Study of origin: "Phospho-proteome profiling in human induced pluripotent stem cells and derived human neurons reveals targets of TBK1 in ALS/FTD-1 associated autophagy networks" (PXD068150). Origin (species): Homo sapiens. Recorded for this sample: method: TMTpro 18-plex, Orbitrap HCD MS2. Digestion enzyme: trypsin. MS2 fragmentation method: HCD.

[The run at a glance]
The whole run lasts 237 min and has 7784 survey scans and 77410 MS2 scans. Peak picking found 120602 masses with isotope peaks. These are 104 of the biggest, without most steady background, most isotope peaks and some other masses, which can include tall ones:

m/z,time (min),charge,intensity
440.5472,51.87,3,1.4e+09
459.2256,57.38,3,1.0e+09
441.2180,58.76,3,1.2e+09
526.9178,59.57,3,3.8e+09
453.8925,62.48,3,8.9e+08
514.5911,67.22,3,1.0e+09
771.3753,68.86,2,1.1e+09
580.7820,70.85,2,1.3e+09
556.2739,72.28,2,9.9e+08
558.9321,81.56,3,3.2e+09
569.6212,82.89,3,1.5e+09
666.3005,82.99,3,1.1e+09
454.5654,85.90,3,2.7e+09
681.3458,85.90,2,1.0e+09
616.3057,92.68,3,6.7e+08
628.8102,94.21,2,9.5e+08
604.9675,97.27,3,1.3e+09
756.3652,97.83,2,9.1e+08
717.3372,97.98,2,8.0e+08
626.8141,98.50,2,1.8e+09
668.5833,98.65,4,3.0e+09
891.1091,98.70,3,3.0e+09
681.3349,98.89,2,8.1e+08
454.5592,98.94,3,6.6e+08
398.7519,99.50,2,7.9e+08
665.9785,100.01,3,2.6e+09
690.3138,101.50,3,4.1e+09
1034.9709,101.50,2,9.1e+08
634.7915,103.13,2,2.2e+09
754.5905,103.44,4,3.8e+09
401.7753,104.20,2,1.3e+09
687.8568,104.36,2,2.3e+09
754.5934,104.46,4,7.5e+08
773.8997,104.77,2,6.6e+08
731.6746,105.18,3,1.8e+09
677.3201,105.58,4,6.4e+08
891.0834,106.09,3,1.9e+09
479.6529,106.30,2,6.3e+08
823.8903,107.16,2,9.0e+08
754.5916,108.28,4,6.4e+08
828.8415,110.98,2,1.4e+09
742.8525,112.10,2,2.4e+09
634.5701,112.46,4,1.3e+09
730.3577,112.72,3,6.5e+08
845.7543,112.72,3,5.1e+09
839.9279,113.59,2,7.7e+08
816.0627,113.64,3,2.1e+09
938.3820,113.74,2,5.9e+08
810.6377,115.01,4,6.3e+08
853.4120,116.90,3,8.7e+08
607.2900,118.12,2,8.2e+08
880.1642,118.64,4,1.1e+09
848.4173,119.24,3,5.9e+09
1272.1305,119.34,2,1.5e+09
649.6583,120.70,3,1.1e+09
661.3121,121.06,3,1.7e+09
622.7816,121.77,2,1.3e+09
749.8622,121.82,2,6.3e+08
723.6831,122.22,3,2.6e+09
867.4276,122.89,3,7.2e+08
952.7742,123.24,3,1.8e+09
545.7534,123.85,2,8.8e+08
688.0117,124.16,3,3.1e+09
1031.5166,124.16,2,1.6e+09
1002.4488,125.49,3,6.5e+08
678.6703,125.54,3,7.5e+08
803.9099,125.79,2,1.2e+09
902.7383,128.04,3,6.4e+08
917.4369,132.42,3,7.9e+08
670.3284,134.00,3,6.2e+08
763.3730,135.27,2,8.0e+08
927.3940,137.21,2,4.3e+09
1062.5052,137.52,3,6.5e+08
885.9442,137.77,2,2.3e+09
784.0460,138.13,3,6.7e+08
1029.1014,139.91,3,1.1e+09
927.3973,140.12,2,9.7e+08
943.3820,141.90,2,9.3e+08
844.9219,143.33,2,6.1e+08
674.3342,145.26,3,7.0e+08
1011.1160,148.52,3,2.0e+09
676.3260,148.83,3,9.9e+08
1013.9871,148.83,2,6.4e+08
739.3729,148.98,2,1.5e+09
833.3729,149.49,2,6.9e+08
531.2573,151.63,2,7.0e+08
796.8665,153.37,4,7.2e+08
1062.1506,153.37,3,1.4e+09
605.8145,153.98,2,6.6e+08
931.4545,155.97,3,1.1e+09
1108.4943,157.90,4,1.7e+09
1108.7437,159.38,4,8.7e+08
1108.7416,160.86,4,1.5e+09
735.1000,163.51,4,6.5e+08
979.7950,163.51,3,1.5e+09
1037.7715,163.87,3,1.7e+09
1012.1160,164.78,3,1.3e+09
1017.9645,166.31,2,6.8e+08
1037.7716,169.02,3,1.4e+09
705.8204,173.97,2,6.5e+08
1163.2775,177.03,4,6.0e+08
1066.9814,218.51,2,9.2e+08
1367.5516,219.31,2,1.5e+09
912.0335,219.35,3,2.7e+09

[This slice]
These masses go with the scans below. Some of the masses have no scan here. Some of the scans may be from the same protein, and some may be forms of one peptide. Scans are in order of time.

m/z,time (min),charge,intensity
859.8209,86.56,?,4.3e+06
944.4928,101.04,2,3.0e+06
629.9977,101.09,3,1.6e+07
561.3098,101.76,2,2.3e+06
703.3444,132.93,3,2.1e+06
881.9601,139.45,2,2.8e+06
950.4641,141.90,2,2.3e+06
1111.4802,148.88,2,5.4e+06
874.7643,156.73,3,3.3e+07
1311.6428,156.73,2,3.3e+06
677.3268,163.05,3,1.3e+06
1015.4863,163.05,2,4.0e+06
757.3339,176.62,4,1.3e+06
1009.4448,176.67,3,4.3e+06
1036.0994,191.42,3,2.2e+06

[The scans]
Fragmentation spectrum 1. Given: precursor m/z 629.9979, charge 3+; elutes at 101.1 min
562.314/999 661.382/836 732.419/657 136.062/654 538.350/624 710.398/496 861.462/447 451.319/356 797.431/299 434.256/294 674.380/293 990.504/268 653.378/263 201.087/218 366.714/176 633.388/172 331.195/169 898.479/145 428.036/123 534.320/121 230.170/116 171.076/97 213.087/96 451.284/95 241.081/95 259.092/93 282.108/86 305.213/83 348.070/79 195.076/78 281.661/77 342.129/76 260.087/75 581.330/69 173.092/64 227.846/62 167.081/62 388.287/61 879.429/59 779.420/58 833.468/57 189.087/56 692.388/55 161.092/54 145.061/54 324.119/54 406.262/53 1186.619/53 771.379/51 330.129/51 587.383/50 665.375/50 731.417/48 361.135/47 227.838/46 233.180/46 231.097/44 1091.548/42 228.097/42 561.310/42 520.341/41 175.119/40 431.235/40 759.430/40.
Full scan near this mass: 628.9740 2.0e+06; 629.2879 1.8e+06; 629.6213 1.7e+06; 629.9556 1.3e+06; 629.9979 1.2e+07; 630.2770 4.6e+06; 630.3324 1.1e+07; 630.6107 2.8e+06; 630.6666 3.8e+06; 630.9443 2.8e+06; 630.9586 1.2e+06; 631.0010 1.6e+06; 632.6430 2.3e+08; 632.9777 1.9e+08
Ranking: {"[TMTpro]-EQVAEETSGDSK[TMTpro]": "99%"}
Peak identities: internal SG (145.061) | internal TS-CO (161.092) | internal TS-H2O (171.076) | internal AE-CO (173.092) | internal TS (189.087) | internal AE (201.087) | internal ET-H2O (213.087) | internal ET (231.097) | internal EE-H2O (241.081) | internal EE (259.092) | internal SGD (260.087) | intact tag (305.213) | internal AEE (330.129) | internal TSGD (361.135) | a1 (406.262) | b1 (434.256) | y1 (451.319) | y2-H2O (520.341) | a2 (534.320) | y2 (538.350) | b2 (562.314) | a3 (633.388) | y3 (653.378) | b3 (661.382) | y4-H2O (692.388) | y4 (710.398) | b4 (732.419) | y5-H2O (779.420) | y5 (797.431) | a5 (833.468) | b5 (861.462) | y6 (898.479) | b6 (990.504) | b7 (1091.548)

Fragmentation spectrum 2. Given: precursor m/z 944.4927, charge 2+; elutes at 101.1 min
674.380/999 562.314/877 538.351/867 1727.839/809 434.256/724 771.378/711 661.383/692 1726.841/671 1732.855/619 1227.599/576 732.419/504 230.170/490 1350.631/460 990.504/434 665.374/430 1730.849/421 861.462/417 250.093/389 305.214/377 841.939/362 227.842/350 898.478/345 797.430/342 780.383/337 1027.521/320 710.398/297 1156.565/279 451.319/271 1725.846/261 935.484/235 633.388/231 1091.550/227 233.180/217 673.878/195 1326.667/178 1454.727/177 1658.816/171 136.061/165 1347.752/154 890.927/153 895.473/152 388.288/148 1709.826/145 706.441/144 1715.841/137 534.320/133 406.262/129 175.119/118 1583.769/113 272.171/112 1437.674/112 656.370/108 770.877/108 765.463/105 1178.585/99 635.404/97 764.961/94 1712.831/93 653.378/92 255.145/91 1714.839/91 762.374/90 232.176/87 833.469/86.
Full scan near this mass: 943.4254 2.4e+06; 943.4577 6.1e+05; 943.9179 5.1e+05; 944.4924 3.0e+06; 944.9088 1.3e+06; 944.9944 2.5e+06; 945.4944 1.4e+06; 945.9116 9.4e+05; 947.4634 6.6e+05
Same neutral mass as scan 1, at another charge and at about the same time. The peaks in common include scan 1's b6, b7, y1, y2, y3, y4, y5 and y6.
Ranking: {"[TMTpro]-EQVAEETSGDSK[TMTpro]": "99%"}
Peak identities: intact tag (305.214) | a1 (406.262) | b1 (434.256) | y1 (451.319) | a2 (534.320) | y2 (538.351) | b2 (562.314) | a3 (633.388) | y3 (653.378) | b3 (661.383) | y4 (710.398) | b4 (732.419) | y5 (797.430) | a5 (833.469) | b5 (861.462) | y6 (898.478) | precursor-H2O++ (935.484) | b6 (990.504) | y7 (1027.521) | b7 (1091.550) | y8 (1156.565) | b8 (1178.585) | y9 (1227.599) | y10 (1326.667) | b10 (1350.631) | b11 (1437.674) | y11 (1454.727)

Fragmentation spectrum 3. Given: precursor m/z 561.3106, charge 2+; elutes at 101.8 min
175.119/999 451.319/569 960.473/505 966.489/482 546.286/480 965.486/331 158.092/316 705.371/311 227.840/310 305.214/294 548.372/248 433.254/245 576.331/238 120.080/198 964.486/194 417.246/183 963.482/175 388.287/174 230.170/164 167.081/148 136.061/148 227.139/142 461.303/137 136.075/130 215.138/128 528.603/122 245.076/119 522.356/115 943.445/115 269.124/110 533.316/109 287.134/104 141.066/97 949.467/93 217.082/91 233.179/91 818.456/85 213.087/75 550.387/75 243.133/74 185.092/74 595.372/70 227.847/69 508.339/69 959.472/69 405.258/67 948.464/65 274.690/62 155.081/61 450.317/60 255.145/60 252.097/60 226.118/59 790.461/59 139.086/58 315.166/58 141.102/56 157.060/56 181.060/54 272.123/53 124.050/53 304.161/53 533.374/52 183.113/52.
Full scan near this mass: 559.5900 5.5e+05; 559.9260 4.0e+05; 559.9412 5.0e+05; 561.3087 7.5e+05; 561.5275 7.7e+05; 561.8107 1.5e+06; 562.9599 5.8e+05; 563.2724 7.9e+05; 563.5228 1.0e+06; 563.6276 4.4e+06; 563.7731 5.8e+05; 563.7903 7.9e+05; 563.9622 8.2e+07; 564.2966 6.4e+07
Ranking: {"[TMTpro]-GVDELER": "95%"}
Peak identities: y1-NH3 (158.092) | y1 (175.119) | y2-NH3 (287.134) | y2 (304.161) | intact tag (305.214) | y3 (417.246) | b2 (461.303) | y4 (546.286) | b3 (576.331) | b4 (705.371) | a5 (790.461) | b5 (818.456)

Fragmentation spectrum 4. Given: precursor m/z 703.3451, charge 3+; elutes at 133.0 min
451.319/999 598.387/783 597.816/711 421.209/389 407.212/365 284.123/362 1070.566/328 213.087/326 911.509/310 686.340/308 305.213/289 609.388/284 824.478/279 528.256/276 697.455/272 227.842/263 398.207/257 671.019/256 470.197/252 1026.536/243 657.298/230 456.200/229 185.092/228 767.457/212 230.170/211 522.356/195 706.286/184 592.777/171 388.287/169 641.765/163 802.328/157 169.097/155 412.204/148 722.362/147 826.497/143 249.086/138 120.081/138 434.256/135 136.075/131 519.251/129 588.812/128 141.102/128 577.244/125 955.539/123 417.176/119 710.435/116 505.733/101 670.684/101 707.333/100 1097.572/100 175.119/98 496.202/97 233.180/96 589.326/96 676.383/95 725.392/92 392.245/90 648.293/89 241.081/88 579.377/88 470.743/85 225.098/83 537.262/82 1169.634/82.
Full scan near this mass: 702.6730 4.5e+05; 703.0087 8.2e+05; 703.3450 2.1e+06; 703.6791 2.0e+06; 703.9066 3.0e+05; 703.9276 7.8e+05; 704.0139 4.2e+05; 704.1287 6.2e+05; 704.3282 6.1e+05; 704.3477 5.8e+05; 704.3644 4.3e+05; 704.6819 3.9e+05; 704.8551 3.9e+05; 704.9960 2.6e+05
Ranking: {"[TMTpro]-SS[Phospho]QDHVDEEVFK[TMTpro]": "90%", "[TMTpro]-S[Phospho]SQDHVDEEVFK[TMTpro]": "10%"}
Too few site-determining ions to place the modification firmly.
Peak identities (first sequence): F immonium (120.081) | intact tag (305.213) | b1 (392.245) | b5-H3PO4++ (421.209) | y1 (451.319) | b5++ (470.197) | b6-H3PO4++ (470.743) | b7-H3PO4++ (528.256) | b7++ (577.244) | b3-H3PO4 (589.326) | b8-H3PO4++ (592.777) | y2 (598.387) | b8++ (641.765) | b9-H3PO4++ (657.298) | precursor-H3PO4+++ (670.684) | y3 (697.455) | b9++ (706.286) | b4 (802.328) | y4 (826.497) | y5 (955.539) | y6 (1070.566) | y7 (1169.634)

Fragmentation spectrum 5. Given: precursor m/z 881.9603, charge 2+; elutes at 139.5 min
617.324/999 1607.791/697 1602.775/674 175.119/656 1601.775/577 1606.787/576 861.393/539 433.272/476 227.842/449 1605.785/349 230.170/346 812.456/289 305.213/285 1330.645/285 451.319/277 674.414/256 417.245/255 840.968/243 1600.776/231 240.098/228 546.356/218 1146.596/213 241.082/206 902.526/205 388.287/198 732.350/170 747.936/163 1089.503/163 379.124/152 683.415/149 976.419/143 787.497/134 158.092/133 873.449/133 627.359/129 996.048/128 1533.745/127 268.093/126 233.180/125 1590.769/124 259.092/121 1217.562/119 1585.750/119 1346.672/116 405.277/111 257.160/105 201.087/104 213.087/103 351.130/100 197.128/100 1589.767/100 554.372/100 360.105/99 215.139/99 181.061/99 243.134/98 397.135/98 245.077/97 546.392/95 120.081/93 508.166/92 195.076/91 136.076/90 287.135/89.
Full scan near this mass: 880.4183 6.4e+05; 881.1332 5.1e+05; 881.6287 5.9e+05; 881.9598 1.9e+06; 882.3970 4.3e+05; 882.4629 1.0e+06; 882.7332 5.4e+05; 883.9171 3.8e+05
Ranking: {"[TMTpro]-QLQLDEDAELER": "99%"}
Peak identities: y1-NH3 (158.092) | y1 (175.119) | y2-NH3 (287.135) | intact tag (305.213) | internal DED (360.105) | a1 (405.277) | y3 (417.245) | b1 (433.272) | b2 (546.356) | y5 (617.324) | b3 (674.414) | y6 (732.350) | b4 (787.497) | y7 (861.393) | precursor-NH3++ (873.449) | b5 (902.526) | y8 (976.419) | y9 (1089.503) | b7 (1146.596) | y10 (1217.562) | y11 (1330.645) | b9 (1346.672)

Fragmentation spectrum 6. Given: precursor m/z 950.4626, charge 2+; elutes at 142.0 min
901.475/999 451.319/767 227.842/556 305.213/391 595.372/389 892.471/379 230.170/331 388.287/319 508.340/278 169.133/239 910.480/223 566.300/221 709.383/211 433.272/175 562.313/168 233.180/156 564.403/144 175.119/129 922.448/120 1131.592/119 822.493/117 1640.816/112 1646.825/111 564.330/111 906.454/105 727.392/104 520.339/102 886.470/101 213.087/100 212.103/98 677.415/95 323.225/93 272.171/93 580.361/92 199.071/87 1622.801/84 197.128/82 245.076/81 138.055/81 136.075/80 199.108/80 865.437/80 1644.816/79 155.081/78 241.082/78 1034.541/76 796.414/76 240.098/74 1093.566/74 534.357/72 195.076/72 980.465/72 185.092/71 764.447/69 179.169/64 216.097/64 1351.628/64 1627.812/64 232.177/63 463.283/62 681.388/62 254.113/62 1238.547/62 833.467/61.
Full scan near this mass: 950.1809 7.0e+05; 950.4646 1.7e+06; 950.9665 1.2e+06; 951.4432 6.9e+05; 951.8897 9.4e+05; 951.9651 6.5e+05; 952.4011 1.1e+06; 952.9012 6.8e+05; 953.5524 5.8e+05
Ranking: {"[TMTpro]-QEFSS[Phospho]DEEIK[TMTpro]": "95%"}
Peak identities: intact tag (305.213) | b1 (433.272) | y1 (451.319) | b2 (562.313) | y2 (564.403) | a3 (681.388) | b3 (709.383) | b4 (796.414) | y4 (822.493) | b5-H3PO4 (865.437) | precursor-H3PO4++ (901.475) | b6-H3PO4 (980.465) | y7-H3PO4 (1093.566) | b8-H3PO4 (1238.547) | b9-H3PO4 (1351.628)

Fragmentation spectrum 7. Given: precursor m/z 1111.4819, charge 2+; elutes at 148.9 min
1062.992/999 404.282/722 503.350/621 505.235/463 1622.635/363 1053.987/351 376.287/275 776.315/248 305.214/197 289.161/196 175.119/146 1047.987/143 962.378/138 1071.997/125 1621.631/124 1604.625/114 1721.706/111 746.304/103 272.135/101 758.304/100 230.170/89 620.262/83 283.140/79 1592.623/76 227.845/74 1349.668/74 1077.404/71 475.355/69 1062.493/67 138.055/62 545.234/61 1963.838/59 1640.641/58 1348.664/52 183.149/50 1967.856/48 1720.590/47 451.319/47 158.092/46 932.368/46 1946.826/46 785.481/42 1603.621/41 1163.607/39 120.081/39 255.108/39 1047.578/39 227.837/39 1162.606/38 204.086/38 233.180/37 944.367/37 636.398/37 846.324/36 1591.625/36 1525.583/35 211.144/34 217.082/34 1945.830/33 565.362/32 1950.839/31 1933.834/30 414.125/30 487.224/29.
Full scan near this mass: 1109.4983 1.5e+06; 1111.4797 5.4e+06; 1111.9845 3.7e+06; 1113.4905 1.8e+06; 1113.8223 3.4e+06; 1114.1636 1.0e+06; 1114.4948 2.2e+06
Ranking: {"[TMTpro]-VVPGQFDDADSS[Phospho]DSENR": "50%", "[TMTpro]-VVPGQFDDADS[Phospho]SDSENR": "45%"}
Too few site-determining ions to place the modification firmly.
Peak identities (first sequence): F immonium (120.081) | y1-NH3 (158.092) | y1 (175.119) | internal SE (217.082) | y2-NH3 (272.135) | internal PGQ (283.140) | y2 (289.161) | intact tag (305.214) | a1 (376.287) | b1 (404.282) | a2 (475.355) | y4-H2O (487.224) | b2 (503.350) | y4 (505.235) | internal PGQFD (545.234) | y5 (620.262) | y7-H3PO4 (776.315) | b5 (785.481) | y9-H3PO4 (962.378) | b7 (1047.578) | precursor-H3PO4++ (1062.493) | y10-H3PO4 (1077.404) | b8 (1162.606) | b8 iso1 (1163.607) | b10 (1348.664) | b10 iso1 (1349.668) | y15-H3PO4 (1621.631)

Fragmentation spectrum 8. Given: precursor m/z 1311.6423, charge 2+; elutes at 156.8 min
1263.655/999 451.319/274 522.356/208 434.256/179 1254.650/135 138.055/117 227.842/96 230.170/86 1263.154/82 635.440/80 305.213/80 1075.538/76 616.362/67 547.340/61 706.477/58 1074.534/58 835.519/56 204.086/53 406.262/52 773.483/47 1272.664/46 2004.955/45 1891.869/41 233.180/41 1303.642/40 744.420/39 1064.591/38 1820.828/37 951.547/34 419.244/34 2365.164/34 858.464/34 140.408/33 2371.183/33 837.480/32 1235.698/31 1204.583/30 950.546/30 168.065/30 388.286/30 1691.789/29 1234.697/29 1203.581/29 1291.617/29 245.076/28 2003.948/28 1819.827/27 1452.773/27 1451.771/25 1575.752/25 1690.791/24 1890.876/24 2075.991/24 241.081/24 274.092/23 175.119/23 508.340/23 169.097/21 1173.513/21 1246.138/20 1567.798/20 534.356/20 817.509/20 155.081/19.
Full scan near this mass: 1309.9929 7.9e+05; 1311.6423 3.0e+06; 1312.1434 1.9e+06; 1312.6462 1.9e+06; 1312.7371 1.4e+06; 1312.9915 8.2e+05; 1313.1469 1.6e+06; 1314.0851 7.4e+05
Ranking: {"[TMTpro]-ELS[Phospho]QNTDESGLNDEAIAK[TMTpro]": "90%", "[TMTpro]-ELSQNT[Phospho]DESGLNDEAIAK[TMTpro]": "5%"}
Too few site-determining ions to place the modification firmly.
Peak identities (first sequence): intact tag (305.213) | a1 (406.262) | b1 (434.256) | y1 (451.319) | y2 (522.356) | b2 (547.340) | b3-H3PO4 (616.362) | y3 (635.440) | y4 (706.477) | b4-H3PO4 (744.420) | y5-H2O (817.509) | y5 (835.519) | b5-H3PO4 (858.464) | y6 (950.546) | y6 iso1 (951.547) | y7 (1064.591) | b7-H3PO4 (1074.534) | b7-H3PO4 iso1 (1075.538) | b8-H3PO4 (1203.581) | b8-H3PO4 iso1 (1204.583) | y9 (1234.697) | y9 iso1 (1235.698)

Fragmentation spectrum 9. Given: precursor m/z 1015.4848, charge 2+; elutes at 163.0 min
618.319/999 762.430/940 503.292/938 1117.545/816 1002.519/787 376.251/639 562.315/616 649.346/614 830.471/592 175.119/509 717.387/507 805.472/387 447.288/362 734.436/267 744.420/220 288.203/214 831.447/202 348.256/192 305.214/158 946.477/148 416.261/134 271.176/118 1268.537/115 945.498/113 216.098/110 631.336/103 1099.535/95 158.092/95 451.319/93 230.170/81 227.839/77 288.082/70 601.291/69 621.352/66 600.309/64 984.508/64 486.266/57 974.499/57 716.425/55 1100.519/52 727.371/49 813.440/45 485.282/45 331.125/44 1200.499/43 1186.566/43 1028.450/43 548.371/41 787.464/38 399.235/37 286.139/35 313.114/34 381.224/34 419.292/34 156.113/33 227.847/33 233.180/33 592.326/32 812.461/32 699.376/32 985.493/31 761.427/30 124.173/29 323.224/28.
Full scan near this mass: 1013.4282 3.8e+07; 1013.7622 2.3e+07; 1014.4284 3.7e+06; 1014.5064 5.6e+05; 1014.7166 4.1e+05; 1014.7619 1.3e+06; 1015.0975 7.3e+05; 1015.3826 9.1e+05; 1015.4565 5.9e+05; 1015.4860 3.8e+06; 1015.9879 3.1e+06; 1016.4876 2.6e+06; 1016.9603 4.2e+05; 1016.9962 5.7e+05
Ranking: {"[TMTpro]-AADSIC[Trioxidation]DGDLVDSQIR": "90%"}
Peak identities: y1-NH3 (158.092) | y1 (175.119) | internal SQ (216.098) | y2-NH3 (271.176) | internal GDL (286.139) | internal DGD (288.082) | y2 (288.203) | intact tag (305.214) | internal DSQ-H2O (313.114) | internal DSQ (331.125) | a1 (348.256) | b1 (376.251) | y3-NH3 (399.235) | y3 (416.261) | a2 (419.292) | b2 (447.288) | y4-H2O (485.282) | y4-NH3 (486.266) | y4 (503.292) | b3 (562.315) | y5-H2O (600.309) | y5-NH3 (601.291) | y5 (618.319) | a4 (621.352) | b4-H2O (631.336) | b4 (649.346) | y6-H2O (699.376) | y6 (717.387) | a5 (734.436) | b5-H2O (744.420) | b5 (762.430) | y7-H2O (812.461) | y7-NH3 (813.440) | y7 (830.471) | y8 (945.498) | y9-H2O (984.508) | y9-NH3 (985.493) | y9 (1002.519) | b7 (1028.450) | y10-H2O (1099.535) | y10-NH3 (1100.519) | y10 (1117.545) | b9 (1200.499) | y11 (1268.537)

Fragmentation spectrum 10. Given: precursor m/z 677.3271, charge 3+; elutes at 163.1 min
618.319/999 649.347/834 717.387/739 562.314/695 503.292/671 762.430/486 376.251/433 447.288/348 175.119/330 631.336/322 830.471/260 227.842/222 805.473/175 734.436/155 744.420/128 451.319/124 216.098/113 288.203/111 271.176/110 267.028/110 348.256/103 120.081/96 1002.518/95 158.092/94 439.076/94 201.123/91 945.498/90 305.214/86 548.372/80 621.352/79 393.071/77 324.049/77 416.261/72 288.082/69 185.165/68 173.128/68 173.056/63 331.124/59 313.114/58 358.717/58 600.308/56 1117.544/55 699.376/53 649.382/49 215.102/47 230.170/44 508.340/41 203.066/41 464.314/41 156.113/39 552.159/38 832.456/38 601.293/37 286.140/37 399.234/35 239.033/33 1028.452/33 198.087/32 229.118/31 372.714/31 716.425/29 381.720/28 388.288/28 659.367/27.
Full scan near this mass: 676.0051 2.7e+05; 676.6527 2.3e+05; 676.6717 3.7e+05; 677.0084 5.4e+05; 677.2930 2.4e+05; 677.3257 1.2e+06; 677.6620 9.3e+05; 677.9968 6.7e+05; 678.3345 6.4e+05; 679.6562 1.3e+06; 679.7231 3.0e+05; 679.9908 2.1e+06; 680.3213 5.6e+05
Same neutral mass as scan 9, in a different charge state and at about the same time. The peaks in common include that scan's y3, y4, y5, y6, y7, y8, y9 and y10.
Ranking: {"[TMTpro]-AADSIC[Trioxidation]DGDLVDSQIR": "90%"}
Peak identities: y1-NH3 (158.092) | internal DG (173.056) | internal SI-CO (173.128) | y1 (175.119) | internal SQ-H2O (198.087) | internal SI (201.123) | internal DS (203.066) | internal VD (215.102) | internal SQ (216.098) | internal DL (229.118) | internal C[Trioxidation]D-CO (239.033) | internal C[Trioxidation]D (267.028) | y2-NH3 (271.176) | internal GDL (286.140) | internal DGD (288.082) | y2 (288.203) | intact tag (305.214) | internal DSQ-H2O (313.114) | internal C[Trioxidation]DG (324.049) | internal DSQ (331.124) | a1 (348.256) | b1 (376.251) | y3-NH3 (399.234) | y3 (416.261) | internal C[Trioxidation]DGD (439.076) | b2 (447.288) | y4 (503.292) | b3 (562.314) | y5-H2O (600.308) | y5-NH3 (601.293) | y5 (618.319) | a4 (621.352) | b4-H2O (631.336) | b4 (649.347) | y6-H2O (699.376) | y6 (717.387) | a5 (734.436) | b5-H2O (744.420) | b5 (762.430) | y7 (830.471) | y8 (945.498) | y9 (1002.518) | b7 (1028.452) | y10 (1117.544)

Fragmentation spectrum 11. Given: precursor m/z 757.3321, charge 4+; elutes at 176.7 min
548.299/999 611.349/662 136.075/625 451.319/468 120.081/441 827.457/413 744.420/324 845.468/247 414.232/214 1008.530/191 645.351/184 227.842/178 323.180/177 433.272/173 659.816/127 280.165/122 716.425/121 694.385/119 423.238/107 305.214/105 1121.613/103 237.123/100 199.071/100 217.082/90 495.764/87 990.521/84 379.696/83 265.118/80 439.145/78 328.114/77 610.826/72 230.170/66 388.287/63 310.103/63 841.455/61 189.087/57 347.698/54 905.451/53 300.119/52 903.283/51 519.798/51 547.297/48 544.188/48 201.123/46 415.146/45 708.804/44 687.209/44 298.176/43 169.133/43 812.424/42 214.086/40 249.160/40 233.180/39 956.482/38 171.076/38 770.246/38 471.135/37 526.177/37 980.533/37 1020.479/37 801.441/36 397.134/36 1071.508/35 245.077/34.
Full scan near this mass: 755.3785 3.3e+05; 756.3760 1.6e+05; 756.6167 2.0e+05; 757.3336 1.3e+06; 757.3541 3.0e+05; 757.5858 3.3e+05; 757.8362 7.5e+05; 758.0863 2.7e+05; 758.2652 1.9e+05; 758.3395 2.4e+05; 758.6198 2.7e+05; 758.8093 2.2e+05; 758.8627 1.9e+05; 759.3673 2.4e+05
Ranking: {"[TMTpro]-QDPVTYIS[Phospho]ETDEEDDFM[Oxidation]C[Carbamidomethyl]K[TMTpro]": "65%", "[TMTpro]-QDPVTYISET[Phospho]DEEDDFM[Oxidation]C[Carbamidomethyl]K[TMTpro]": "35%"}
Too few site-determining ions to place the modification firmly.
Peak identities (first sequence): F immonium (120.081) | Y immonium (136.075) | internal TD-CO (189.087) | internal TD-H2O (199.071) | internal VT (201.123) | internal TD (217.082) | internal TY-CO (237.123) | internal DE (245.077) | internal TY (265.118) | internal PVT-H2O (280.165) | internal PVT (298.176) | intact tag (305.214) | y3-CH4SO++ (347.698) | y3++ (379.696) | b1 (433.272) | y1 (451.319) | b2 (548.299) | y2 (611.349) | b3 (645.351) | y3-CH4SO (694.385) | a4 (716.425) | b4 (744.420) | b5-H2O (827.457) | y4-CH4SO (841.455) | b5 (845.468) | y4 (905.451) | y5-CH4SO (956.482) | a6 (980.533) | b6-H2O (990.521) | b6 (1008.530) | y5 (1020.479) | y6-CH4SO (1071.508) | b7 (1121.613)

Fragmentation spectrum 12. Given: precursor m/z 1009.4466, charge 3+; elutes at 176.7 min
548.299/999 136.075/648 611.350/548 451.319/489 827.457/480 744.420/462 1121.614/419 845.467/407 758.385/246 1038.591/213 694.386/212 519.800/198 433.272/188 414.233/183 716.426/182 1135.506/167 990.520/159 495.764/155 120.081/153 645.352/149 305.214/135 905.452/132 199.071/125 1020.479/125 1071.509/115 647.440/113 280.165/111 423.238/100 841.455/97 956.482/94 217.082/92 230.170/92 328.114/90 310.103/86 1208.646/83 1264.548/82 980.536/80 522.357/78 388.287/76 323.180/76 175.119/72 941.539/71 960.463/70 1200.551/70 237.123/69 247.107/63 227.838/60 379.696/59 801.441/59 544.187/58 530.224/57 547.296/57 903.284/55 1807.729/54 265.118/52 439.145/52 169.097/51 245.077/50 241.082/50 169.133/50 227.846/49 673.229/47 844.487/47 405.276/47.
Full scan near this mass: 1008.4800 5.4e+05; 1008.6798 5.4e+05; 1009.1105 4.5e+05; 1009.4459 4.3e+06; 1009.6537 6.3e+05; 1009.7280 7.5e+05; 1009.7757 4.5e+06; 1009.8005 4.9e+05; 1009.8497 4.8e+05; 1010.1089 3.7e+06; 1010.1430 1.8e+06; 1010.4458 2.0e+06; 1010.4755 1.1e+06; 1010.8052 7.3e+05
Ranking: {"[TMTpro]-QDPVTYISET[Phospho]DEEDDFM[Oxidation]C[Carbamidomethyl]K[TMTpro]": "95%", "[TMTpro]-QDPVTYIS[Phospho]ETDEEDDFM[Oxidation]C[Carbamidomethyl]K[TMTpro]": "5%"}
Too few site-determining ions to place the modification firmly.
Peak identities (first sequence): F immonium (120.081) | Y immonium (136.075) | internal SE-H2O (199.071) | internal SE (217.082) | internal TY-CO (237.123) | internal DE (245.077) | internal TY-H2O (247.107) | internal TY (265.118) | intact tag (305.214) | y3++ (379.696) | a1 (405.276) | b1 (433.272) | y1 (451.319) | b2 (548.299) | y2 (611.350) | b3 (645.352) | y3-CH4SO (694.386) | a4 (716.426) | b4 (744.420) | y3 (758.385) | b5-H2O (827.457) | y4-CH4SO (841.455) | b5 (845.467) | y4 (905.452) | y5-CH4SO (956.482) | b6-H2O (990.520) | y5 (1020.479) | y6-CH4SO (1071.509) | b7 (1121.614) | y6 (1135.506) | y7-CH4SO (1200.551) | b8 (1208.646) | y7 (1264.548) | y12-H3PO4 (1807.729)

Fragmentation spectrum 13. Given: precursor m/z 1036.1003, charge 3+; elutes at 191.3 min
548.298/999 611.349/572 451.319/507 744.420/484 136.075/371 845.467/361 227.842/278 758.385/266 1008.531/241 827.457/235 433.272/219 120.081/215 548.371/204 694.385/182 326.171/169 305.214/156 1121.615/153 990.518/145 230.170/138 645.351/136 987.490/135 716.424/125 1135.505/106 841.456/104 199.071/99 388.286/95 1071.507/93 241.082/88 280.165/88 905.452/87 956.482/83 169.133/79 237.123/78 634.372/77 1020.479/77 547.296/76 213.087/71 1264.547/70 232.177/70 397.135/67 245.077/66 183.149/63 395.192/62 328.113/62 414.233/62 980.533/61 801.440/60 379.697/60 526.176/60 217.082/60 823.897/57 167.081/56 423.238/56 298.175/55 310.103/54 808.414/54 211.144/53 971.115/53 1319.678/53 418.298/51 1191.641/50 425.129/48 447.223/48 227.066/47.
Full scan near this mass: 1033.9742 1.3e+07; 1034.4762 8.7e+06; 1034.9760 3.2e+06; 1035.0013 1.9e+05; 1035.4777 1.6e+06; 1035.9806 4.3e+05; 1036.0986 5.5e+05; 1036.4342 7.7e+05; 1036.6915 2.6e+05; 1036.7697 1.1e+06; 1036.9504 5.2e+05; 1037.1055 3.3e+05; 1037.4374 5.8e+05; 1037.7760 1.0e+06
Relative to scan 12, the neutral mass is about 79.96 Da heavier. The peaks in common include scan 12's y1, y2, y3, y3++, y4, y5, y6 and y7.
Ranking: {"[TMTpro]-QDPVTYIS[Phospho]ET[Phospho]DEEDDFM[Oxidation]C[Carbamidomethyl]K[TMTpro]": "99%"}
Peak identities: F immonium (120.081) | Y immonium (136.075) | internal DP (213.087) | internal DE-CO (217.082) | internal DE-H2O (227.066) | internal DE (245.077) | internal PVT-H2O (280.165) | internal PVT (298.175) | intact tag (305.214) | y3++ (379.697) | b1 (433.272) | y1 (451.319) | b2 (548.298) | y2 (611.349) | b3 (645.351) | y3-CH4SO (694.385) | a4 (716.424) | b4 (744.420) | y3 (758.385) | b5-H2O (827.457) | y4-CH4SO (841.456) | b5 (845.467) | y4 (905.452) | y5-CH4SO (956.482) | a6 (980.533) | b6-H2O (990.518) | b6 (1008.531) | y5 (1020.479) | y6-CH4SO (1071.507) | b7 (1121.615) | y6 (1135.505) | y7 (1264.547) | b9-H3PO4 (1319.678)

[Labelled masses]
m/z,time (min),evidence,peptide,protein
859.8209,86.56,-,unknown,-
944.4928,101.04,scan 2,[TMTpro]-EQVAEETSGDSK[TMTpro],RFC1
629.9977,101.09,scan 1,[TMTpro]-EQVAEETSGDSK[TMTpro],RFC1
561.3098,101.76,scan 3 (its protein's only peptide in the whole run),[TMTpro]-GVDELER,TCEAL8 (rests on one peptide)
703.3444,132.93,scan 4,[TMTpro]-SS[Phospho]QDHVDEEVFK[TMTpro] (site uncertain),RIOK1
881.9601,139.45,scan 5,[TMTpro]-QLQLDEDAELER,RFC1
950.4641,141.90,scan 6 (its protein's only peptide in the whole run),[TMTpro]-QEFSS[Phospho]DEEIK[TMTpro],ARHGAP11A (rests on one peptide)
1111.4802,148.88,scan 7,[TMTpro]-VVPGQFDDADSS[Phospho]DSENR (site uncertain),RIOK1
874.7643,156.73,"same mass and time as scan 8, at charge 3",[TMTpro]-ELS[Phospho]QNTDESGLNDEAIAK[TMTpro] (site uncertain),RFC1
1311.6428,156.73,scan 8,[TMTpro]-ELS[Phospho]QNTDESGLNDEAIAK[TMTpro] (site uncertain),RFC1
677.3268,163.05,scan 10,[TMTpro]-AADSIC[Trioxidation]DGDLVDSQIR,RFC1
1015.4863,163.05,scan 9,[TMTpro]-AADSIC[Trioxidation]DGDLVDSQIR,RFC1
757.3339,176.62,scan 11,[TMTpro]-QDPVTYIS[Phospho]ETDEEDDFM[Oxidation]C[Carbamidomethyl]K[TMTpro] (site uncertain),RFC1
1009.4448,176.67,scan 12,[TMTpro]-QDPVTYISET[Phospho]DEEDDFM[Oxidation]C[Carbamidomethyl]K[TMTpro] (site uncertain),RFC1
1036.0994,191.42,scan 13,[TMTpro]-QDPVTYIS[Phospho]ET[Phospho]DEEDDFM[Oxidation]C[Carbamidomethyl]K[TMTpro],RFC1

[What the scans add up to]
- Scans 1, 2, 5, 8, 9, 10, 11, 12 and 13: 5 peptides of Replication factor C subunit 1 (RFC1, P35251). These scans cover residues 101-119, 188-217, 557-568 and 911-926 of its 1148 residues.
- Scans 4 and 7: 2 peptides of Serine/threonine-protein kinase RIO1 (RIOK1, Q9BRS2). These scans cover residues 11-27 and 415-426 of its 568 residues.